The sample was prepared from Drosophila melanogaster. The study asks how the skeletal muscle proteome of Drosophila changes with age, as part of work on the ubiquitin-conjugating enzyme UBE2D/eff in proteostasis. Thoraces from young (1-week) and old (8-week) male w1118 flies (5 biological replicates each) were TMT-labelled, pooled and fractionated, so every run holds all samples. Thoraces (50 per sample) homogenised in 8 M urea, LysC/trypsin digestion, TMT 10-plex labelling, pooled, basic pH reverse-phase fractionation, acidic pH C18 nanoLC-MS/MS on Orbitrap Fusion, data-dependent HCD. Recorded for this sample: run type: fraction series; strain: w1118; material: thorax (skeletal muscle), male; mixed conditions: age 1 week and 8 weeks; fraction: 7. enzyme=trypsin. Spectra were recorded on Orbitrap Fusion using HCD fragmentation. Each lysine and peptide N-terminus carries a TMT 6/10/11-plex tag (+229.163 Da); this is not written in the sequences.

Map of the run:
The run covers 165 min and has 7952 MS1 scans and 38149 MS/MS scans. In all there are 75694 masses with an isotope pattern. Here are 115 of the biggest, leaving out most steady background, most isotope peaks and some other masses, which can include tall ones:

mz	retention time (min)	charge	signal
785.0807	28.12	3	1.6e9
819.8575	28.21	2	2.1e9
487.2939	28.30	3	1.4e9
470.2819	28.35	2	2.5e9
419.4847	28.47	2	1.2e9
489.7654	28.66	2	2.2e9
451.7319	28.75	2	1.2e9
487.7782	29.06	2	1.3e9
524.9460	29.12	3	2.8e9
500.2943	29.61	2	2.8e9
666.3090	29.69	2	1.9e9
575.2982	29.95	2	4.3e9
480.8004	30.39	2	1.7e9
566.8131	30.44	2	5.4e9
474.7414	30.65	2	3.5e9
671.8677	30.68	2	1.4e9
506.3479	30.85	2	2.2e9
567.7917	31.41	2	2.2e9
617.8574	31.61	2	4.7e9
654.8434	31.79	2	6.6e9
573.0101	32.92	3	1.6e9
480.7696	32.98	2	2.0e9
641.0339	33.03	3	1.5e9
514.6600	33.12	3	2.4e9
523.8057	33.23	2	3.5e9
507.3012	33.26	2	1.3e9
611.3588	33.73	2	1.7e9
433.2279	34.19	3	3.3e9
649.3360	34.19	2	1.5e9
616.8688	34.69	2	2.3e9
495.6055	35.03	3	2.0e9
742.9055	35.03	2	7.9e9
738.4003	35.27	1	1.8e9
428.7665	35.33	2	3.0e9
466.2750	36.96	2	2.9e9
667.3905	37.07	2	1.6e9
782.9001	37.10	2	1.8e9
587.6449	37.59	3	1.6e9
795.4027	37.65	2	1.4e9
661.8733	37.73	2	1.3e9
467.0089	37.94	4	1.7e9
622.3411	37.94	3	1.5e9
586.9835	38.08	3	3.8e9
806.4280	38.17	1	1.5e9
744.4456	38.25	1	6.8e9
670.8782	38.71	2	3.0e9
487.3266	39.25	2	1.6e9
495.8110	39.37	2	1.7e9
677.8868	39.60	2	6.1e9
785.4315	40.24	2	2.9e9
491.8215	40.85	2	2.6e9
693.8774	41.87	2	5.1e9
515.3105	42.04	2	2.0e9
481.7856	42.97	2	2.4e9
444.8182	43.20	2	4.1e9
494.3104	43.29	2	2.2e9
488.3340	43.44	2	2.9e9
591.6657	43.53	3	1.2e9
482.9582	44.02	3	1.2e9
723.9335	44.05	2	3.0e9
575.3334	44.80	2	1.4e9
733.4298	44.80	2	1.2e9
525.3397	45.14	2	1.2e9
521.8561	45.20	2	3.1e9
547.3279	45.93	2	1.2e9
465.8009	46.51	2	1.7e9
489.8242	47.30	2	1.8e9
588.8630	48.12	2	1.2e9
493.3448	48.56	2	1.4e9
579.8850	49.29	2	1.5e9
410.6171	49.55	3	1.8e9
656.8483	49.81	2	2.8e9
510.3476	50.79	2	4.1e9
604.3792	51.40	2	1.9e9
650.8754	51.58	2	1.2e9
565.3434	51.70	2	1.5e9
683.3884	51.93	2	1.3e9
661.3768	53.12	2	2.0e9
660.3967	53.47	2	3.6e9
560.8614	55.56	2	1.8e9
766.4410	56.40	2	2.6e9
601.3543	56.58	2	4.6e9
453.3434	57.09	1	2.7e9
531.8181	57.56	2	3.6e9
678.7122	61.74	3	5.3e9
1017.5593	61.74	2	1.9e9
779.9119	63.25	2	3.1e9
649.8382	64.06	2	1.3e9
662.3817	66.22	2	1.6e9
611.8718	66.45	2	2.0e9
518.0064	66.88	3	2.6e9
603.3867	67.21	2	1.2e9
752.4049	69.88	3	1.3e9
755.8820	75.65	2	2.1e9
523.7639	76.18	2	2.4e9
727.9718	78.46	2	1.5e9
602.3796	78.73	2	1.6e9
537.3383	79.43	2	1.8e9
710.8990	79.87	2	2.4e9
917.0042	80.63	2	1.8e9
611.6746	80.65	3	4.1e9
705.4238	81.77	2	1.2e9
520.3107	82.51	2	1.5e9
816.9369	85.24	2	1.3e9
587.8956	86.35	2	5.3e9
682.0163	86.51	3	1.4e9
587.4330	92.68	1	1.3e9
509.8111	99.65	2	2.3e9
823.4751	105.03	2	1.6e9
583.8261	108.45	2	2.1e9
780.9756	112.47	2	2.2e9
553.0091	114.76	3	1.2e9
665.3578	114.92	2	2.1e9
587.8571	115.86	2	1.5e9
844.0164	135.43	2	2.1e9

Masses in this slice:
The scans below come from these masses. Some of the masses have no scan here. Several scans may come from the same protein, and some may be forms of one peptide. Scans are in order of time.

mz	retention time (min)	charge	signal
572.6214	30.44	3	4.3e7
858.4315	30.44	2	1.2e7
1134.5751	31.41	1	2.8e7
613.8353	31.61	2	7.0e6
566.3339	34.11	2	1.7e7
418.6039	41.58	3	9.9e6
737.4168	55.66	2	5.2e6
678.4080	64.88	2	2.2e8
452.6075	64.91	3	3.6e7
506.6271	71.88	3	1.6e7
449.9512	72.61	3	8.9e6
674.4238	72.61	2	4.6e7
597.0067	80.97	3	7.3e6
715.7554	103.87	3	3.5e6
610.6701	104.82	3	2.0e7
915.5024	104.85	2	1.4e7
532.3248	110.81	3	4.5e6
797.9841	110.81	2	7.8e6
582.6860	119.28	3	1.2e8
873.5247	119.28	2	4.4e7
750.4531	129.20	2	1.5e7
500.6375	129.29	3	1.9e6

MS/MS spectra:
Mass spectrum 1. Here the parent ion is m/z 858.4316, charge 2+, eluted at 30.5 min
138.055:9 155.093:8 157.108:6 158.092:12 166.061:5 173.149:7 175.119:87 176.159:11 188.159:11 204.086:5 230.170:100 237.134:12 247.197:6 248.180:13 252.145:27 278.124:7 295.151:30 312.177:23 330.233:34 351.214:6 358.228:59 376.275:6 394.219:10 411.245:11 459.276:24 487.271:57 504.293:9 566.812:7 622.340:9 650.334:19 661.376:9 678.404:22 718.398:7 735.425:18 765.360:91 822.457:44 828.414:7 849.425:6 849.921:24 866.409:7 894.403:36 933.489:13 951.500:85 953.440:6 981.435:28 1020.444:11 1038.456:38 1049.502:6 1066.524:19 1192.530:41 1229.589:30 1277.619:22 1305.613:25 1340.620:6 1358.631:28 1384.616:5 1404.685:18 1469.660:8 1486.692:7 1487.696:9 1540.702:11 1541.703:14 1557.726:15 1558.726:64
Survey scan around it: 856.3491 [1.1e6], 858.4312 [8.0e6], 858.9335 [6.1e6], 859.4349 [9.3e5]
Peaks accounted for:
230.170 whole tag
765.360 b4
175.119 y1
951.500 y9
358.228 b1
487.271 b2
822.457 y8
1192.530 b9
1038.456 b7
894.403 b5
330.233 a1
1229.589 y11
295.151 y2-NH3
1358.631 y12
981.435 b6
1305.613 b10
849.921 precursor-NH3^2
459.276 a2
312.177 y2
1277.619 a10
678.404 y6
650.334 b3
1066.524 y10
735.425 y7
1404.685 b11
933.489 y9-H2O
237.134 internal VH
158.092 y1-NH3
411.245 y3
1020.444 b7-H2O
394.219 y3-NH3
661.376 y6-NH3
504.293 internal PGIVH
622.340 a3
718.398 y7-NH3
866.409 a5
849.425 precursor-H2O^2
1049.502 y10-NH3
953.440 a6
1340.620 y12-H2O
157.108 y1-H2O
Interpretation: QEYDESGPGIVHR
Est. probability: 99%

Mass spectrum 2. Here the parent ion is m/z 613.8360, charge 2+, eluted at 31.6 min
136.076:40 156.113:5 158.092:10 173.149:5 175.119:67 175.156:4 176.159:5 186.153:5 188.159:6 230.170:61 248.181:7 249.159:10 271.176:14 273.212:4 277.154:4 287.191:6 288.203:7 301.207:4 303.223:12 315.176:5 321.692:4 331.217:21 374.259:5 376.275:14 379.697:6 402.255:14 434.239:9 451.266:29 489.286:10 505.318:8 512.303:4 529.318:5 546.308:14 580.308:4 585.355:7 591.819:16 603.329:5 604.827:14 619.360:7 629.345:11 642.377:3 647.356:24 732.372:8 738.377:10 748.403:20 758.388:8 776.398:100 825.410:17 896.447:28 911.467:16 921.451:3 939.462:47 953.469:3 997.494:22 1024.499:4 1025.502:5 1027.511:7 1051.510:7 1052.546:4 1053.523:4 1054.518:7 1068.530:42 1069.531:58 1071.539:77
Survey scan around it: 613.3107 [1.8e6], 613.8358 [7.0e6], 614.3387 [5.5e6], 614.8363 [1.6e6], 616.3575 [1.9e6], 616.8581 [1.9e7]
Peaks accounted for:
776.398 b6
175.119 y1
230.170 whole tag
939.462 b7
136.076 imm(Y)
451.266 y3
896.447 y8
647.356 b5
331.217 b1
748.403 a6
825.410 y7
911.467 a7
546.308 b4
402.255 b2
604.827 precursor-H2O^2
271.176 y2-NH3
303.223 a1
629.345 b5-H2O
158.092 y1-NH3
249.159 internal YI-CO
738.377 y6
489.286 b3
434.239 y3-NH3
758.388 b6-H2O
619.360 a5
288.203 y2
374.259 a2
1052.546 b8
277.154 internal YI
580.308 y4
921.451 b7-H2O
Interpretation: TASGTEYIR
Est. probability: 90%

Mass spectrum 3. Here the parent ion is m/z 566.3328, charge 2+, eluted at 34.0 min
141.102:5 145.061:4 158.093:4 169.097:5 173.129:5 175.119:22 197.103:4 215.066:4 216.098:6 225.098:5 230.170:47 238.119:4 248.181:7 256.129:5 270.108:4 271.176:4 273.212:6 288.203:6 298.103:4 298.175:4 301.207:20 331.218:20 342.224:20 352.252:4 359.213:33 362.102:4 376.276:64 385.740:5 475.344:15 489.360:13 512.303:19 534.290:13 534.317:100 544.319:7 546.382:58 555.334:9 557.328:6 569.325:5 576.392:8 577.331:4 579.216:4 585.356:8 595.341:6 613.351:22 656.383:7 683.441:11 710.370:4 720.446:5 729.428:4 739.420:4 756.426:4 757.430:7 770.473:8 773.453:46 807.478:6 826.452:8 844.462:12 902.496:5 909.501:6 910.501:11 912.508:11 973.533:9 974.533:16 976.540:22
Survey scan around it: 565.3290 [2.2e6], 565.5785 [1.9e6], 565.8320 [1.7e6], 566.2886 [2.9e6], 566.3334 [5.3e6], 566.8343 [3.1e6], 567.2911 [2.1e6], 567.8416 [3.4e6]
Peaks accounted for:
230.170 whole tag
773.453 y7
359.213 b1
175.119 y1
331.218 a1
844.462 b6
555.334 b3
826.452 b6-H2O
656.383 b4
757.430 b5
288.203 y2
557.328 precursor-H2O^2
271.176 y2-NH3
756.426 y7-NH3
158.093 y1-NH3
298.175 internal PVT
577.331 y5
739.420 b5-H2O
Interpretation: EPVTTSIR
Est. probability: 99%

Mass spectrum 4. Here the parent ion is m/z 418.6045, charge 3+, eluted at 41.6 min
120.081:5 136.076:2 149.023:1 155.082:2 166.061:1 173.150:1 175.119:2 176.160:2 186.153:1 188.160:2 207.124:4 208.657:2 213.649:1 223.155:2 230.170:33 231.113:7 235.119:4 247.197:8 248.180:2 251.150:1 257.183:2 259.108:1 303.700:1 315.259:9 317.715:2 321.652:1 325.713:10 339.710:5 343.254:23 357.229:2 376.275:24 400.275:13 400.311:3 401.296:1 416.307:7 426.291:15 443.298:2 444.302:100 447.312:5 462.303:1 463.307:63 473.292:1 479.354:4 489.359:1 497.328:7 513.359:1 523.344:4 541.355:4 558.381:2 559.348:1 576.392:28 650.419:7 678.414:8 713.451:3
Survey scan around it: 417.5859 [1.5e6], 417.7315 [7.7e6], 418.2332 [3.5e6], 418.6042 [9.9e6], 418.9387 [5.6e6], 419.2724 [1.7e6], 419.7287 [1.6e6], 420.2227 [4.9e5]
Peaks accounted for:
444.302 b2
463.307 y2
230.170 whole tag
576.392 y3
376.275 y1
343.254 b1
426.291 b2-H2O
315.259 a1
678.414 b4
416.307 a2
650.419 a4
339.710 b4^2
523.344 b3-H2O
235.119 internal PH
541.355 b3
207.124 internal PH-CO
713.451 y4
223.155 y2-H2O^2
357.229 y4^2
558.381 y3-H2O
513.359 a3
251.150 internal HI
Interpretation: LTPHISK
Est. probability: 99%

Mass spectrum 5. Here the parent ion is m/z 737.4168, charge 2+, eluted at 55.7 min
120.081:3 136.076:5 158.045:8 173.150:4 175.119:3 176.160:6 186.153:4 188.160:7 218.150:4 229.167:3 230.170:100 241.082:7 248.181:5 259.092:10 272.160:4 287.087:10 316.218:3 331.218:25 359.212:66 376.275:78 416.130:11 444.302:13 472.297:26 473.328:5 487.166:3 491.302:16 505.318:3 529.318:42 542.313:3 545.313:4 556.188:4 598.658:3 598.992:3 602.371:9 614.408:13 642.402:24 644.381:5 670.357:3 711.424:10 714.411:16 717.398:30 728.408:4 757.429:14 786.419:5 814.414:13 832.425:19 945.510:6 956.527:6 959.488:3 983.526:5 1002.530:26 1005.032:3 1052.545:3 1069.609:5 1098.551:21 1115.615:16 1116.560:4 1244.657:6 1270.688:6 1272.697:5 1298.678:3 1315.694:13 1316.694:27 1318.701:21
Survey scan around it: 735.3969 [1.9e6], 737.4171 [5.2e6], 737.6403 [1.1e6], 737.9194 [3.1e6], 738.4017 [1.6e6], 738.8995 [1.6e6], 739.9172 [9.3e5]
Peaks accounted for:
230.170 whole tag
376.275 y1
359.212 b1
529.318 b3
717.398 y4
331.218 a1
642.402 b4
1098.551 b8
832.425 y5
491.302 y2
1115.615 y8
757.429 b5
814.414 y5-H2O
614.408 a4
945.510 y6
983.526 b7
728.408 precursor-H2O^2
Interpretation: EVAIDPEDK
Est. probability: 75%

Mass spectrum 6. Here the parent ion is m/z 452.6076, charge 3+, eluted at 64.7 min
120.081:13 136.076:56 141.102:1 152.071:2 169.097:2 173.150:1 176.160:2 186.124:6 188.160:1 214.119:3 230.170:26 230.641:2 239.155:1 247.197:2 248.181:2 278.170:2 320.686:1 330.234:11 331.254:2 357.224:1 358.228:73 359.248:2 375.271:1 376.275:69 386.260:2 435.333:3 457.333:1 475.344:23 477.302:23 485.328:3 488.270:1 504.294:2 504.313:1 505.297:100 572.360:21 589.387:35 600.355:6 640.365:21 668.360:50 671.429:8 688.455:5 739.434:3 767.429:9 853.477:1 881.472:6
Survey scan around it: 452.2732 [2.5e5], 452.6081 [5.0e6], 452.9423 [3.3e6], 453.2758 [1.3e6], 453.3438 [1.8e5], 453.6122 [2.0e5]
Peaks accounted for:
505.297 b2
358.228 b1
376.275 y1
136.076 imm(Y)
668.360 b3
589.387 y3
230.170 whole tag
477.302 a2
475.344 y2
572.360 y3-NH3
640.365 a3
120.081 imm(F)
330.234 a1
767.429 b4
671.429 y4-NH3
186.124 internal VN-CO
881.472 b5
688.455 y4
739.434 a4
214.119 internal VN
359.248 y1-NH3
488.270 b2-NH3
853.477 a5
457.333 y2-H2O
Interpretation: QFYVNVK
Est. probability: 99%

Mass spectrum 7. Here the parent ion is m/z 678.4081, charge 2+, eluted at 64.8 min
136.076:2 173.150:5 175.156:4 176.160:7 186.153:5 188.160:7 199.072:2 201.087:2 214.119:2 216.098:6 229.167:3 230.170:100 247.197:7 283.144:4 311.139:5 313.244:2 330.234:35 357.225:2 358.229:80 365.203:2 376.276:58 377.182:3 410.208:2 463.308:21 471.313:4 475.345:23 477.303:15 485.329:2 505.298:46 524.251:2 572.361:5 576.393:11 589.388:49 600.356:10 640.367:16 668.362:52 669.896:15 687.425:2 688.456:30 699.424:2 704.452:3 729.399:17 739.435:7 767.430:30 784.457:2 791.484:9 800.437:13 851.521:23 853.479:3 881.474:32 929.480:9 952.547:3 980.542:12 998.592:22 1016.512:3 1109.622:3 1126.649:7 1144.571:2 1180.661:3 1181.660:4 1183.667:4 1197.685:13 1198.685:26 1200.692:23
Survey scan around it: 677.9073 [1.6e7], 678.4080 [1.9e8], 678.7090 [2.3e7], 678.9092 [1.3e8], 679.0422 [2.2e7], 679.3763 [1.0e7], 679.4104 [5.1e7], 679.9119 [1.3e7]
The same neutral mass as scan 6, at another charge and at about the same time. Recurring here: that scan's b2, b3, b4, b5, y1, y2, y3 and y4.
Peaks accounted for:
230.170 whole tag
358.229 b1
376.276 y1
668.362 b3
589.388 y3
505.298 b2
330.234 a1
881.474 b5
688.456 y4
767.430 b4
475.345 y2
851.521 y5
998.592 y6
640.367 a3
477.303 a2
669.896 precursor-NH3^2
980.542 b6
739.435 a4
311.139 internal FY
572.361 y3-NH3
283.144 internal FY-CO
952.547 a6
853.479 a5
377.182 internal YVN
214.119 internal VN
524.251 internal FYVN
136.076 imm(Y)
410.208 internal FYV
Interpretation: QFYVNVK
Est. probability: 99%
Another precursor seems to contribute: QLEEAESQVSQLSK (3+), giving y2 463.308, b2 471.313, y3 576.393, b3 600.356, y4 704.452, b4 729.399, y5 791.484, b5 800.437, b6 929.480, b7 1016.512, b8 1144.571

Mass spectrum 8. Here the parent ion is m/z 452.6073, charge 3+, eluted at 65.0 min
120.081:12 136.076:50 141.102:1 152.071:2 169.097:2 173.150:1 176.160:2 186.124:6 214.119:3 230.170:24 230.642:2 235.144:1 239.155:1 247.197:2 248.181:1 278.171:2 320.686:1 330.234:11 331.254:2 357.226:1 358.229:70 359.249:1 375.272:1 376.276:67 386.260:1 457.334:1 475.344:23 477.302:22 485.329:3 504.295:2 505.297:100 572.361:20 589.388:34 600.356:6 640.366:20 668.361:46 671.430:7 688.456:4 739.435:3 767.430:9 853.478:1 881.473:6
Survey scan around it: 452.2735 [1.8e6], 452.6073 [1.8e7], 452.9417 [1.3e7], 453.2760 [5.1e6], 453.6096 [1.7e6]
Same precursor as scan 6 and at about the same time. Recurring here: that scan's b2, b3, b4, b5, y1, y2, y3 and y4.
Peaks accounted for:
505.297 b2
358.229 b1
376.276 y1
136.076 imm(Y)
668.361 b3
589.388 y3
230.170 whole tag
475.344 y2
477.302 a2
640.366 a3
572.361 y3-NH3
120.081 imm(F)
330.234 a1
767.430 b4
671.430 y4-NH3
881.473 b5
186.124 internal VN-CO
688.456 y4
739.435 a4
214.119 internal VN
359.249 y1-NH3
853.478 a5
457.334 y2-H2O
Interpretation: QFYVNVK
Est. probability: 99%

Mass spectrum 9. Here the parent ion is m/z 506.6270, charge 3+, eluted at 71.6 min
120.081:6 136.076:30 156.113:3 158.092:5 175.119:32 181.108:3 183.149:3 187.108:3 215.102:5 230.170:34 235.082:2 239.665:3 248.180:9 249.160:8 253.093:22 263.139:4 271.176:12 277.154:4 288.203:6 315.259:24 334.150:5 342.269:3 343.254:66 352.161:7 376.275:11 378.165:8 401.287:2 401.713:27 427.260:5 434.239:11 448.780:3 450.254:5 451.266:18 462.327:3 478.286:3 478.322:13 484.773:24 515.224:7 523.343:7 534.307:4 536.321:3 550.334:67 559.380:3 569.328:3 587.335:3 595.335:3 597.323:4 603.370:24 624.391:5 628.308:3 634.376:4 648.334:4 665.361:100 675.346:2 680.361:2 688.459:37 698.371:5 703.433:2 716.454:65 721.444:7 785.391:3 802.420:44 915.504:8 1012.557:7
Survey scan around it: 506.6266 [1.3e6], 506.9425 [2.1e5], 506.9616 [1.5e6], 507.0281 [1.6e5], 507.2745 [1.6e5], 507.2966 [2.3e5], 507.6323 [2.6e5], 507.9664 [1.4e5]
Peaks accounted for:
665.361 y5
550.334 y4
343.254 b1
716.454 b4
802.420 y6
688.459 a4
230.170 whole tag
175.119 y1
136.076 imm(Y)
401.713 y6^2
603.370 b3
315.259 a1
484.773 b6^2
253.093 internal HD
451.266 y3
478.322 a2
271.176 y2-NH3
434.239 y3-NH3
378.165 internal DVY
915.504 y7
249.160 internal YI-CO
1012.557 y8
352.161 internal HDV
515.224 internal HDVY
288.203 y2
158.092 y1-NH3
215.102 internal DV
427.260 b5^2
534.307 b7^2
263.139 internal VY
277.154 internal YI
648.334 y5-NH3
187.108 internal DV-CO
785.391 y6-NH3
Interpretation: IYPLHDVYIR
Est. probability: 99%

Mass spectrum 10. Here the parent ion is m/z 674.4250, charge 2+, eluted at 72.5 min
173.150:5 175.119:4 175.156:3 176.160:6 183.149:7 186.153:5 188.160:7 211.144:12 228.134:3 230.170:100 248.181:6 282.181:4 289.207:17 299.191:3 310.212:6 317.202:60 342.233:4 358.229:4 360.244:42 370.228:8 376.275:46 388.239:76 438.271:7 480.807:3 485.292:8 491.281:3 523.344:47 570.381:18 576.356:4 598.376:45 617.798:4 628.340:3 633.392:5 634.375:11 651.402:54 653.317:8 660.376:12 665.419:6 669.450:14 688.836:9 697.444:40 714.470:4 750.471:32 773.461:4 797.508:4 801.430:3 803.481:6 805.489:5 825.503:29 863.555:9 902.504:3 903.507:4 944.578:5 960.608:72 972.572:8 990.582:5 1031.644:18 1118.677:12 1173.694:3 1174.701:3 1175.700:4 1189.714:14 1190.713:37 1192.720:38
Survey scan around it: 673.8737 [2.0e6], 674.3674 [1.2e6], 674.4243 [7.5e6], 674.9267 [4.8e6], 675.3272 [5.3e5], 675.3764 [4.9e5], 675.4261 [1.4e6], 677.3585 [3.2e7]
Peaks accounted for:
230.170 whole tag
388.239 b2
960.608 y6
317.202 b1
651.402 y3
523.344 y2
376.275 y1
598.376 b4
360.244 a2
697.444 b5
750.471 y4
825.503 b6
1031.644 y7
570.381 a4
289.207 a1
669.450 a5
211.144 internal PL
634.375 y3-NH3
863.555 y5
972.572 b7
485.292 b3
370.228 b2-H2O
183.149 internal PL-CO
438.271 internal PLVQ
665.419 precursor-H2O^2
310.212 internal PLV
633.392 y3-H2O
944.578 a7
797.508 a6
282.181 internal APL
480.807 y6^2
228.134 internal VQ
Interpretation: SAPLVQFK
Est. probability: 99%

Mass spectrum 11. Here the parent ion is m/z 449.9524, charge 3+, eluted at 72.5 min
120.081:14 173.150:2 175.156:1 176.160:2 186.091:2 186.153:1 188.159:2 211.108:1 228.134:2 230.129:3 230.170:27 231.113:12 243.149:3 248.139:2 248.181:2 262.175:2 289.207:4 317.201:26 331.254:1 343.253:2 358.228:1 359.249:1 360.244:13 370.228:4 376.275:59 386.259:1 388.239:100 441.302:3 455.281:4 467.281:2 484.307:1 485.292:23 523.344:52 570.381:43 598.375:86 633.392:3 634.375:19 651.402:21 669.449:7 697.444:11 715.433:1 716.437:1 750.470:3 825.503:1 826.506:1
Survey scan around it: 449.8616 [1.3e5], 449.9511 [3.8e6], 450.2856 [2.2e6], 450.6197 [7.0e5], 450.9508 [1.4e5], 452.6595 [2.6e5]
The same neutral mass as scan 10, at another charge and at about the same time. Recurring here: that scan's b3, b4, b5, b6, y1, y2, y3 and y4.
Peaks accounted for:
388.239 b2
598.375 b4
376.275 y1
523.344 y2
570.381 a4
230.170 whole tag
317.201 b1
485.292 b3
651.402 y3
634.375 y3-NH3
120.081 imm(F)
360.244 a2
697.444 b5
669.449 a5
289.207 a1
370.228 b2-H2O
633.392 y3-H2O
750.470 y4
228.134 internal VQ
467.281 b3-H2O
262.175 y2^2
359.249 y1-NH3
826.506 b6 isotope
825.503 b6
Interpretation: SAPLVQFK
Est. probability: 99%

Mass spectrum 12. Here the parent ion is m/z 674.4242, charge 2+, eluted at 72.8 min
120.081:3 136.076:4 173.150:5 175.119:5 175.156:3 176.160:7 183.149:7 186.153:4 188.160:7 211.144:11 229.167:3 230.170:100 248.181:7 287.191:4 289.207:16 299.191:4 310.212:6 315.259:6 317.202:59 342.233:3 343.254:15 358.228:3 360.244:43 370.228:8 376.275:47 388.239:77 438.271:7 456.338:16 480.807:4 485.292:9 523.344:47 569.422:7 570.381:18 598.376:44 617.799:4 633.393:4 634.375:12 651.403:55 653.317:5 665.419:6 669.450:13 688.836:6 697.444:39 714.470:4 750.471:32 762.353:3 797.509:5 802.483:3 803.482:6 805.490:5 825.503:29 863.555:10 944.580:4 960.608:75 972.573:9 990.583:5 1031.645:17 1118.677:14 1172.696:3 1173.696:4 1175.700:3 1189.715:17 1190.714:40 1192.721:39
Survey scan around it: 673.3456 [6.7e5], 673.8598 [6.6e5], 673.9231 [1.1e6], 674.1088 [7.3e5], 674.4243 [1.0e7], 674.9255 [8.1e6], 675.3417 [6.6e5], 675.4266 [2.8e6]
Same neutral mass as scan 11, in a different charge state and at about the same time. The peaks in common include that scan's b3, b4, b5, b6, y1, y2, y3 and y4.
Peaks accounted for:
230.170 whole tag
388.239 b2
960.608 y6
317.202 b1
651.403 y3
376.275 y1
523.344 y2
598.376 b4
360.244 a2
697.444 b5
750.471 y4
825.503 b6
570.381 a4
1031.645 y7
289.207 a1
669.450 a5
634.375 y3-NH3
211.144 internal PL
863.555 y5
972.573 b7
485.292 b3
370.228 b2-H2O
438.271 internal PLVQ
183.149 internal PL-CO
665.419 precursor-H2O^2
310.212 internal PLV
797.509 a6
480.807 y6^2
944.580 a7
633.393 y3-H2O
120.081 imm(F)
Interpretation: SAPLVQFK
Est. probability: 99%

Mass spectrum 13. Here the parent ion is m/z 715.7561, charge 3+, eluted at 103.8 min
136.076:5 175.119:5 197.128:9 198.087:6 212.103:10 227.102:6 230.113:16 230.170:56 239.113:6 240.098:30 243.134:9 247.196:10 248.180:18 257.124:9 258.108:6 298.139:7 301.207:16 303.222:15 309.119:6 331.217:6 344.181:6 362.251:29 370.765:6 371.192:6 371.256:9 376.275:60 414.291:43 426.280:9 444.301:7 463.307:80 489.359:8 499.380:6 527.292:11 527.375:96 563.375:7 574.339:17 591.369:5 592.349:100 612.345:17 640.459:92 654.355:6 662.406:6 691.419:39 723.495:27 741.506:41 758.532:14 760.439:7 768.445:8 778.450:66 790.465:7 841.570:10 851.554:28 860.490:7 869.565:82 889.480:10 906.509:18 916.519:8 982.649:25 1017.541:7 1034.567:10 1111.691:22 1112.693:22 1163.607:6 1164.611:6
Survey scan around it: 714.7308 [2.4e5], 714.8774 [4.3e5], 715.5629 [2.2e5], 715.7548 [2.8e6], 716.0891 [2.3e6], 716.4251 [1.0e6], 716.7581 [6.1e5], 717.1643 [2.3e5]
Peaks accounted for:
592.349 y3
527.375 b3
640.459 b4
869.565 b6
463.307 y2
778.450 y5
376.275 y1
230.170 whole tag
414.291 b2
741.506 b5
691.419 y4
240.098 internal EQ-H2O
851.554 b6-H2O
723.495 b5-H2O
982.649 b7
1112.693 b8 isotope
1111.691 b8
906.509 y6
574.339 y3-H2O
301.207 b1
230.113 internal TQ
212.103 internal TQ-H2O
889.480 y6-NH3
841.570 a6
1034.567 y7
243.134 internal IE
257.124 internal QQ
1017.541 y7-NH3
760.439 y5-H2O
258.108 internal EQ
1164.611 y8 isotope
499.380 a3
1163.607 y8
371.192 internal QIE
Interpretation: ALLLTQIEQQSVESK
Est. probability: 99%

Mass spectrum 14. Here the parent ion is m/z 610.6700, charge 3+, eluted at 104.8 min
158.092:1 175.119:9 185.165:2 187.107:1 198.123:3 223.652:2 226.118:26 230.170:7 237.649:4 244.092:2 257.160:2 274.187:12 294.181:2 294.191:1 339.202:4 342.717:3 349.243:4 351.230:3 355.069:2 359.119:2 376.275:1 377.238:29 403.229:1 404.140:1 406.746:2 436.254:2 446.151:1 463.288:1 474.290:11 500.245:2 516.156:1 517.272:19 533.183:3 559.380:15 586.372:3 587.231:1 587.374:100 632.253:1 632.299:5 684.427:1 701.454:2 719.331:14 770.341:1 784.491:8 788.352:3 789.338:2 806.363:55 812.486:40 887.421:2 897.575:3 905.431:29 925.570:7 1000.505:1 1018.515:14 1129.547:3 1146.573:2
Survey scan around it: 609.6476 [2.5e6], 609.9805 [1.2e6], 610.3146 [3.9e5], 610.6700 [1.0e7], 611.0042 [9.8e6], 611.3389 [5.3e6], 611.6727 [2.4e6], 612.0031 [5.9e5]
Peaks accounted for:
587.374 b3
806.363 y7
812.486 b5
905.431 y8
377.238 b1
226.118 internal PQ
517.272 y4
559.380 a3
1018.515 y9
719.331 y6
274.187 y2
474.290 b2
175.119 y1
784.491 a5
230.170 whole tag
925.570 b6
632.299 y5
349.243 a1
339.202 internal LPQ
198.123 internal PQ-CO
788.352 y7-H2O
1129.547 y10-NH3
897.575 a6
500.245 y4-NH3
887.421 y8-H2O
257.160 y2-NH3
1146.573 y10
359.119 internal DNE
436.254 internal PLPQ
244.092 internal NE
789.338 y7-NH3
158.092 y1-NH3
446.151 internal SDNE
403.229 y3
187.107 internal VS
1000.505 y9-H2O
404.140 internal SSDN
684.427 b4
Interpretation: FPLPQLVSSDNEVR
Est. probability: 99%

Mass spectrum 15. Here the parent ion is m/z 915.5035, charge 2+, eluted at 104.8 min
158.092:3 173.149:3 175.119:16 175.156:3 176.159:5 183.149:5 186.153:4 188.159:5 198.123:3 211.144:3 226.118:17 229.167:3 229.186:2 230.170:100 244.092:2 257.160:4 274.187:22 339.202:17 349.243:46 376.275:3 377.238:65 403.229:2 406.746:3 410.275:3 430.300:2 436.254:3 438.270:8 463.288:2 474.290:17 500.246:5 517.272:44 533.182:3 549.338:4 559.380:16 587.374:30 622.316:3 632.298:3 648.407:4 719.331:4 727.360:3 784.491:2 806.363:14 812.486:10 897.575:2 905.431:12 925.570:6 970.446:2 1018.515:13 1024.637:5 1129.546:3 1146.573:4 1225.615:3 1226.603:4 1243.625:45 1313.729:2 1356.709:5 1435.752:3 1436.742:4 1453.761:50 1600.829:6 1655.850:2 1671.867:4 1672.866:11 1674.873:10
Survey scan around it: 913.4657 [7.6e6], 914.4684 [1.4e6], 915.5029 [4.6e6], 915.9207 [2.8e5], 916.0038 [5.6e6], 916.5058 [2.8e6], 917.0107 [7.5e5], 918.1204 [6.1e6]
Same neutral mass as scan 14, at another charge and at about the same time. Shared peaks include scan 14's y3, y4, y5, y6, y7, y8, y9 and y10.
Peaks accounted for:
230.170 whole tag
377.238 b1
1453.761 y13
349.243 a1
1243.625 y11
517.272 y4
587.374 b3
274.187 y2
474.290 b2
226.118 internal PQ
339.202 internal LPQ
559.380 a3
175.119 y1
806.363 y7
1018.515 y9
905.431 y8
812.486 b5
438.270 internal PQLV
925.570 b6
1024.637 b7
500.246 y4-NH3
183.149 internal PL-CO
1356.709 y12
549.338 internal PLPQL
719.331 y6
1146.573 y10
648.407 internal PLPQLV
1226.603 y11-NH3
257.160 y2-NH3
1436.742 y13-NH3
436.254 internal PLPQ
211.144 internal PL
198.123 internal PQ-CO
1435.752 y13-H2O
1129.546 y10-NH3
632.298 y5
622.316 y11^2
158.092 y1-NH3
1225.615 y11-H2O
897.575 a6
784.491 a5
244.092 internal NE
403.229 y3
1313.729 b10
Interpretation: FPLPQLVSSDNEVR
Est. probability: 99%

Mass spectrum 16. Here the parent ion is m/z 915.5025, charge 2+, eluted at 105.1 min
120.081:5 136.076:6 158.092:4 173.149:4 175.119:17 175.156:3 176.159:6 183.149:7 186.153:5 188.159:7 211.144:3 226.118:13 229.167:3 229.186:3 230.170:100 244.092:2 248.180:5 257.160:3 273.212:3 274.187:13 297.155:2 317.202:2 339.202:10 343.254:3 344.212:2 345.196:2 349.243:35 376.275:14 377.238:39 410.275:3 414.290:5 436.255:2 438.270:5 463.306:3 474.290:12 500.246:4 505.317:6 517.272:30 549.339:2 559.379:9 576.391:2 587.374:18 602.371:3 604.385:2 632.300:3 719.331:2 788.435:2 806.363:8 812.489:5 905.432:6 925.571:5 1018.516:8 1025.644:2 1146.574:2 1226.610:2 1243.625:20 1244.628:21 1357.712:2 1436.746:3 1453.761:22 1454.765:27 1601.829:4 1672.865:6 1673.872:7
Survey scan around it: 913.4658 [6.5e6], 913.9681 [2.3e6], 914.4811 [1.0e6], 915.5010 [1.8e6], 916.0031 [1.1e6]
Same precursor as scan 15 and at about the same time. The peaks in common include that scan's y5, y6, y7, y8, y9, y10, y11 and y13.
Peaks accounted for:
230.170 whole tag
377.238 b1
349.243 a1
517.272 y4
1454.765 y13 isotope
1453.761 y13
1244.628 y11 isotope
1243.625 y11
587.374 b3
175.119 y1
274.187 y2
226.118 internal PQ
474.290 b2
339.202 internal LPQ
559.379 a3
806.363 y7
1018.516 y9
183.149 internal PL-CO
905.432 y8
120.081 imm(F)
812.489 b5
438.270 internal PQLV
925.571 b6
500.246 y4-NH3
158.092 y1-NH3
211.144 internal PL
257.160 y2-NH3
1436.746 y13-NH3
632.300 y5
436.255 internal PLPQ
719.331 y6
244.092 internal NE
1226.610 y11-NH3
549.339 internal PLPQL
1146.574 y10
Interpretation: FPLPQLVSSDNEVR
Est. probability: 99%

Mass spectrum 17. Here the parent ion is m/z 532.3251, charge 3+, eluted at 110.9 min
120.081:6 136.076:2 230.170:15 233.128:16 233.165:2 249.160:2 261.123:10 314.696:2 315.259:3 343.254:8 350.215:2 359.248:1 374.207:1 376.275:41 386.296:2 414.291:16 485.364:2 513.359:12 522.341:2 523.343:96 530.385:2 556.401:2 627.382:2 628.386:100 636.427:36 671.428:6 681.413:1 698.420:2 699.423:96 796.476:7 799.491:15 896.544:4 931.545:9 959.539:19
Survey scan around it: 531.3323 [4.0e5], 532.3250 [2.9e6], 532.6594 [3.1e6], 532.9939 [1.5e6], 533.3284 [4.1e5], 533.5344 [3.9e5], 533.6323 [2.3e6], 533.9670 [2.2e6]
Peaks accounted for:
628.386 b4
699.423 b5
523.343 y2
376.275 y1
636.427 y3
959.539 b7
414.291 b2
233.128 internal PY-CO
799.491 y4
230.170 whole tag
513.359 b3
261.123 internal PY
931.545 a7
343.254 b1
796.476 b6
671.428 a5
120.081 imm(F)
896.544 y5
315.259 a1
136.076 imm(Y)
386.296 a2
485.364 a3
374.207 internal PYI
681.413 b5-H2O
359.248 y1-NH3
Interpretation: LAVDAPYIFK
Est. probability: 99%

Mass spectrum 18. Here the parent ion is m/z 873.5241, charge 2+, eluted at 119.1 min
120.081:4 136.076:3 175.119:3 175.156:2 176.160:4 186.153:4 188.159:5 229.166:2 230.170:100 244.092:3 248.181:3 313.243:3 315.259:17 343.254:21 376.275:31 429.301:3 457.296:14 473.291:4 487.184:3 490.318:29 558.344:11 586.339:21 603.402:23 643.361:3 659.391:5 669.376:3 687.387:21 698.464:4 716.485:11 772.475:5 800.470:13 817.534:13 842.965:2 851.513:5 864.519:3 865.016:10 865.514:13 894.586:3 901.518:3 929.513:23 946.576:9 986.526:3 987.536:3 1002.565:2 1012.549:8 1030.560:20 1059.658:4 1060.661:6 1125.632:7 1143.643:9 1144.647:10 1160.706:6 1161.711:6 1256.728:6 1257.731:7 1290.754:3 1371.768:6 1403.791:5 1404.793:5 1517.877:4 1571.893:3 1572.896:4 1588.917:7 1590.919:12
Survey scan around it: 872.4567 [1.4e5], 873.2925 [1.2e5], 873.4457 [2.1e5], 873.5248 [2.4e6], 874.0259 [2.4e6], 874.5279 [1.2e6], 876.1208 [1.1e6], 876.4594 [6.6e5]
Peaks accounted for:
230.170 whole tag
376.275 y1
490.318 y2
603.402 y3
929.513 b6
343.254 b1
586.339 b3
687.387 b4
1030.560 b7
315.259 a1
457.296 b2
817.534 y5
865.514 precursor-NH3^2 isotope
800.470 b5
716.485 y4
558.344 a3
865.016 precursor-NH3^2
1144.647 b8 isotope
1143.643 b8
946.576 y6
1012.549 b7-H2O
1125.632 b8-H2O
1257.731 b9 isotope
1256.728 b9
1161.711 y8 isotope
1160.706 y8
772.475 a5
1404.793 y10 isotope
1403.791 y10
659.391 a4
1059.658 y7
473.291 y2-NH3
901.518 a6
669.376 b4-H2O
864.519 precursor-H2O^2
429.301 a2
244.092 internal NE
1002.565 a7
Interpretation: LNETLETILNK
Est. probability: 99%

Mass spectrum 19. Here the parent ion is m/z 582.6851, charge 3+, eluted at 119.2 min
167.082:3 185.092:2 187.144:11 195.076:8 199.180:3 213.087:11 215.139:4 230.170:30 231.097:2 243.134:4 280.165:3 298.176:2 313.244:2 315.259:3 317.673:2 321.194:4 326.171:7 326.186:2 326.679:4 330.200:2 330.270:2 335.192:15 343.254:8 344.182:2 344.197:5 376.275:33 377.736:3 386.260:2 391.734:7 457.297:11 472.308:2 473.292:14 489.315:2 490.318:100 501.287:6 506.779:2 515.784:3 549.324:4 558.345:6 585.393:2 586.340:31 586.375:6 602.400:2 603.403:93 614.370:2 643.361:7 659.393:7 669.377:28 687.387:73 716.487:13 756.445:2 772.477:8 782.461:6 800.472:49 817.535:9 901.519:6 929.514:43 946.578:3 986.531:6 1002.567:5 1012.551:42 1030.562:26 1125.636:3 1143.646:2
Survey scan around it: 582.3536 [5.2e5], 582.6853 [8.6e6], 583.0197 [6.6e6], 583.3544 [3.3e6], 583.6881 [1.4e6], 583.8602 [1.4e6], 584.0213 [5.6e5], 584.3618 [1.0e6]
Same neutral mass as scan 18, in a different charge state and at about the same time. The peaks in common include scan 18's b7, b8, y1, y2, y3, y4, y5 and y6.
Peaks accounted for:
490.318 y2
603.403 y3
687.387 b4
800.472 b5
929.514 b6
1012.551 b7-H2O
376.275 y1
586.340 b3
230.170 whole tag
669.377 b4-H2O
1030.562 b7
473.292 y2-NH3
716.487 y4
213.087 internal ET-H2O
187.144 internal TL-CO
457.297 b2
817.535 y5
772.477 a5
343.254 b1
659.393 a4
326.171 internal ETL-H2O
782.461 b5-H2O
586.375 y3-NH3
558.345 a3
901.519 a6
1002.567 a7
215.139 internal TL
243.134 internal LE
946.578 y6
315.259 a1
1125.636 b8-H2O
231.097 internal ET
344.182 internal ETL
1143.646 b8
472.308 y2-H2O
585.393 y3-H2O
Interpretation: LNETLETILNK
Est. probability: 99%

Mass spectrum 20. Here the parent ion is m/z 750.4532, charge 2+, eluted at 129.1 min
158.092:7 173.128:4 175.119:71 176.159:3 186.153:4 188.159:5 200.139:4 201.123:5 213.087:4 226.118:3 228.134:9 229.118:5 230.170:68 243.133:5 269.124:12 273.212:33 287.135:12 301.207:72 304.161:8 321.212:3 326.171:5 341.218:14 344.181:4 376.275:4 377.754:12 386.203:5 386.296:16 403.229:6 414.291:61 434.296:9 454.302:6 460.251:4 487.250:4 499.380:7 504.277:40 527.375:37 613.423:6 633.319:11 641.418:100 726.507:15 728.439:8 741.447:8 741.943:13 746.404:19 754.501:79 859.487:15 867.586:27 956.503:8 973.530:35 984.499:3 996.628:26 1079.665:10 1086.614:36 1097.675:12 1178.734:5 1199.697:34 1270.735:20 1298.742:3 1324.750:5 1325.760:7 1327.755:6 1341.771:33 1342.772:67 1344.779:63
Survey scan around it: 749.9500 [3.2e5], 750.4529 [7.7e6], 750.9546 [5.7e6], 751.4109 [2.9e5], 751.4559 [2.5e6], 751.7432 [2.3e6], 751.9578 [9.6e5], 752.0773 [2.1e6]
Peaks accounted for:
641.418 b4
754.501 b5
301.207 b1
175.119 y1
230.170 whole tag
414.291 b2
504.277 y4
527.375 b3
1086.614 y9
973.530 y8
1199.697 y10
273.212 a1
867.586 b6
996.628 b7
746.404 y6
386.296 a2
859.487 y7
726.507 a5
341.218 internal LLN
741.943 precursor-NH3^2
287.135 y2-NH3
1097.675 b8
633.319 y5
1079.665 b8-H2O
228.134 internal LN
956.503 y8-NH3
304.161 y2
741.447 precursor-H2O^2
158.092 y1-NH3
499.380 a3
403.229 y3
454.302 internal LLNI
613.423 a4
326.171 internal IET-H2O
386.203 y3-NH3
201.123 internal TV
229.118 internal VE
243.133 internal IE
1178.734 b9-H2O
173.128 internal TV-CO
200.139 internal LN-CO
487.250 y4-NH3
344.181 internal IET
Interpretation: ALLNIIETVER
Est. probability: 99%

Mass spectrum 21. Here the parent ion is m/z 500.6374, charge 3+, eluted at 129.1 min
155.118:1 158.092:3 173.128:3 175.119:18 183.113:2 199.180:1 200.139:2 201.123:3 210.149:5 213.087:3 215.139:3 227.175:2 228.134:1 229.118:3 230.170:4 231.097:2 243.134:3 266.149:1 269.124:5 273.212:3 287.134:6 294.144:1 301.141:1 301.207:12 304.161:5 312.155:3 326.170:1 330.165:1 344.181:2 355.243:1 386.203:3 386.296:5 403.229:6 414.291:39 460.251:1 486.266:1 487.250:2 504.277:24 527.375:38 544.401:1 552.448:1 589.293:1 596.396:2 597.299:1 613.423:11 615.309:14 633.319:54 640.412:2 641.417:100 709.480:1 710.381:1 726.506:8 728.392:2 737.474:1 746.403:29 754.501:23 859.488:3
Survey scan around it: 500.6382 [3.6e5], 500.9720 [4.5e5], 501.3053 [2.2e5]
The same neutral mass as scan 20, at another charge and at about the same time. Recurring here: that scan's b5, y1, y2, y3, y4, y5, y6 and y7.
Peaks accounted for:
641.417 b4
633.319 y5
414.291 b2
527.375 b3
746.403 y6
504.277 y4
754.501 b5
175.119 y1
615.309 y5-H2O
301.207 b1
613.423 a4
726.506 a5
287.134 y2-NH3
403.229 y3
304.161 y2
386.296 a2
230.170 whole tag
859.488 y7
213.087 internal ET-H2O
243.134 internal IE
158.092 y1-NH3
215.139 internal IE-CO
312.155 internal ETV-H2O
386.203 y3-NH3
201.123 internal TV
273.212 a1
229.118 internal VE
173.128 internal TV-CO
231.097 internal ET
728.392 y6-H2O
200.139 internal LN-CO
344.181 internal IET
227.175 internal LL
183.113 internal TV-H2O
487.250 y4-NH3
228.134 internal LN
199.180 internal LL-CO
326.170 internal IET-H2O
330.165 internal ETV
486.266 y4-H2O
737.474 b5-NH3
Interpretation: ALLNIIETVER
Est. probability: 99%

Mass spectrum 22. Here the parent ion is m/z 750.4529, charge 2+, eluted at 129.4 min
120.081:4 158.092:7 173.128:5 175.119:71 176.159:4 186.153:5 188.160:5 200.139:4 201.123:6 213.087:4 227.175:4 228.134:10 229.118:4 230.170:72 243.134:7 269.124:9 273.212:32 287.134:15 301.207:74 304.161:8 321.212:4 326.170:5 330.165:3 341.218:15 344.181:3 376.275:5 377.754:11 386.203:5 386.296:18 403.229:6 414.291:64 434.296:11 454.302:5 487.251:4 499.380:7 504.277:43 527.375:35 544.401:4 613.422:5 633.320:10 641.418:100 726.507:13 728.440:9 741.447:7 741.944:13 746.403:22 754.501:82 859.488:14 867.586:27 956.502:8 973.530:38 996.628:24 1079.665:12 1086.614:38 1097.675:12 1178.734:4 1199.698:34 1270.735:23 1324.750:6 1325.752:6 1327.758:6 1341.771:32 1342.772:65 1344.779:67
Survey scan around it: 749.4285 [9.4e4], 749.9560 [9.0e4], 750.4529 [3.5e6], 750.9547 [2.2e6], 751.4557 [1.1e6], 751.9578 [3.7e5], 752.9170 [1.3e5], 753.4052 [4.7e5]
The same precursor as scan 20 and at about the same time. The peaks in common include scan 20's y3, y4, y5, y6, y7, y8, y9 and y10.
Peaks accounted for:
641.418 b4
754.501 b5
301.207 b1
230.170 whole tag
175.119 y1
414.291 b2
504.277 y4
973.530 y8
1086.614 y9
527.375 b3
1199.698 y10
273.212 a1
867.586 b6
996.628 b7
746.403 y6
386.296 a2
287.134 y2-NH3
341.218 internal LLN
859.488 y7
726.507 a5
741.944 precursor-NH3^2
1097.675 b8
1079.665 b8-H2O
228.134 internal LN
633.320 y5
304.161 y2
956.502 y8-NH3
741.447 precursor-H2O^2
499.380 a3
243.134 internal IE
158.092 y1-NH3
403.229 y3
201.123 internal TV
454.302 internal LLNI
326.170 internal IET-H2O
386.203 y3-NH3
613.422 a4
173.128 internal TV-CO
200.139 internal LN-CO
227.175 internal LL
1178.734 b9-H2O
229.118 internal VE
487.251 y4-NH3
344.181 internal IET
330.165 internal ETV
Interpretation: ALLNIIETVER
Est. probability: 99%

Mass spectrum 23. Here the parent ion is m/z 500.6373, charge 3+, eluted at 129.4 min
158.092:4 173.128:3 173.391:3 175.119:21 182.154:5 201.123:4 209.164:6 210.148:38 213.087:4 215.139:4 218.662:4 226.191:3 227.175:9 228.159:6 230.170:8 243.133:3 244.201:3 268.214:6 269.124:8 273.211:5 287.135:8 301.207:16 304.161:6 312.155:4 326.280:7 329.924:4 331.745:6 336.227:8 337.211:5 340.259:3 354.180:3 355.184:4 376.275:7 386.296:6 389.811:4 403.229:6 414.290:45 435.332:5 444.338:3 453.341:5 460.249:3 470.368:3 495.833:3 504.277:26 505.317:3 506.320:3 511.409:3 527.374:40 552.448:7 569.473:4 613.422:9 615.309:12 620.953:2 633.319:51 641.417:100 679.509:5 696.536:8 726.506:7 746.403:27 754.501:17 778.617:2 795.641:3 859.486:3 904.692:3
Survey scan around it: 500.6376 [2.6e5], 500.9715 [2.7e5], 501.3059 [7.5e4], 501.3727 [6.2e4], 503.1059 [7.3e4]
Same precursor as scan 21 and at about the same time. The peaks in common include that scan's b5, y1, y2, y3, y4, y5, y6 and y7.
Peaks accounted for:
641.417 b4
633.319 y5
414.290 b2
527.374 b3
746.403 y6
504.277 y4
175.119 y1
754.501 b5
301.207 b1
615.309 y5-H2O
613.422 a4
227.175 internal LL
287.135 y2-NH3
230.170 whole tag
726.506 a5
386.296 a2
403.229 y3
304.161 y2
273.211 a1
215.139 internal IE-CO
158.092 y1-NH3
201.123 internal TV
243.133 internal IE
173.128 internal TV-CO
859.486 y7
Interpretation: ALLNIIETVER
Est. probability: 99%

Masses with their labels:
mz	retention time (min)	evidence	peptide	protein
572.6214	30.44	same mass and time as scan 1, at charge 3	QEYDESGPGIVHR	Act87E (or a close relative)
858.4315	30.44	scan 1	QEYDESGPGIVHR	Act87E (or a close relative)
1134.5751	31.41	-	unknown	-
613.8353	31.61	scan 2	TASGTEYIR	Uncharacterized protein, isoform B (A8JUZ7)
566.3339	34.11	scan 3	EPVTTSIR	Uncharacterized protein, isoform B (A8JUZ7)
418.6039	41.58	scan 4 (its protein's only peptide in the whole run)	LTPHISK	Novel acetylcholine receptor chaperone (Q8T0T9) (rests on one peptide)
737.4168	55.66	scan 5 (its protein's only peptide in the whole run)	EVAIDPEDK (uncertain)	Uncharacterized protein, isoform A (Q9VSL1), if the peptide is right (rests on one peptide)
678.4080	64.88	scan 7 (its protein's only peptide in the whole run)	QFYVNVK	eIF4A (rests on one peptide)
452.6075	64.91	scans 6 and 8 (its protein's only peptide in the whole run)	QFYVNVK	eIF4A (rests on one peptide)
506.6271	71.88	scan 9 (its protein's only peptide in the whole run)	IYPLHDVYIR	RpS3A (rests on one peptide)
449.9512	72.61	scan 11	SAPLVQFK	AP-2alpha
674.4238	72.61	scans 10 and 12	SAPLVQFK	AP-2alpha
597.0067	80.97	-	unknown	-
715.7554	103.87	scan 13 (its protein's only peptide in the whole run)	ALLLTQIEQQSVESK	Hip1 (rests on one peptide)
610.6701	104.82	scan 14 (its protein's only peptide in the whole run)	FPLPQLVSSDNEVR	Trimethyllysine dioxygenase, mitochondrial (Q4V6C2) (rests on one peptide)
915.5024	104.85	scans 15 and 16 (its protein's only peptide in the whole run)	FPLPQLVSSDNEVR	Trimethyllysine dioxygenase, mitochondrial (Q4V6C2) (rests on one peptide)
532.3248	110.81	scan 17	LAVDAPYIFK	retm
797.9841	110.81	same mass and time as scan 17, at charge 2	LAVDAPYIFK	retm
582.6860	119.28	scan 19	LNETLETILNK	AP-2alpha
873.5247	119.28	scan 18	LNETLETILNK	AP-2alpha
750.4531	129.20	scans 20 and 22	ALLNIIETVER	retm
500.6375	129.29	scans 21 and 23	ALLNIIETVER	retm

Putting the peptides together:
- Scans 2 and 3: 2 peptides of Uncharacterized protein, isoform B (Dmel\CG15894, A8JUZ7). These scans cover residues 477-485 and 1134-1141 of its 1598 residues.
- Scans 10, 11, 12, 18 and 19: 2 peptides of AP-2 complex subunit alpha (AP-2alpha, P91926). These scans cover residues 280-290 and 517-524 of its 940 residues.
- Scans 17, 20, 21, 22 and 23: 2 peptides of Protein real-time (retm, Q9VMD6). These scans cover residues 61-70 and 380-390 of its 659 residues.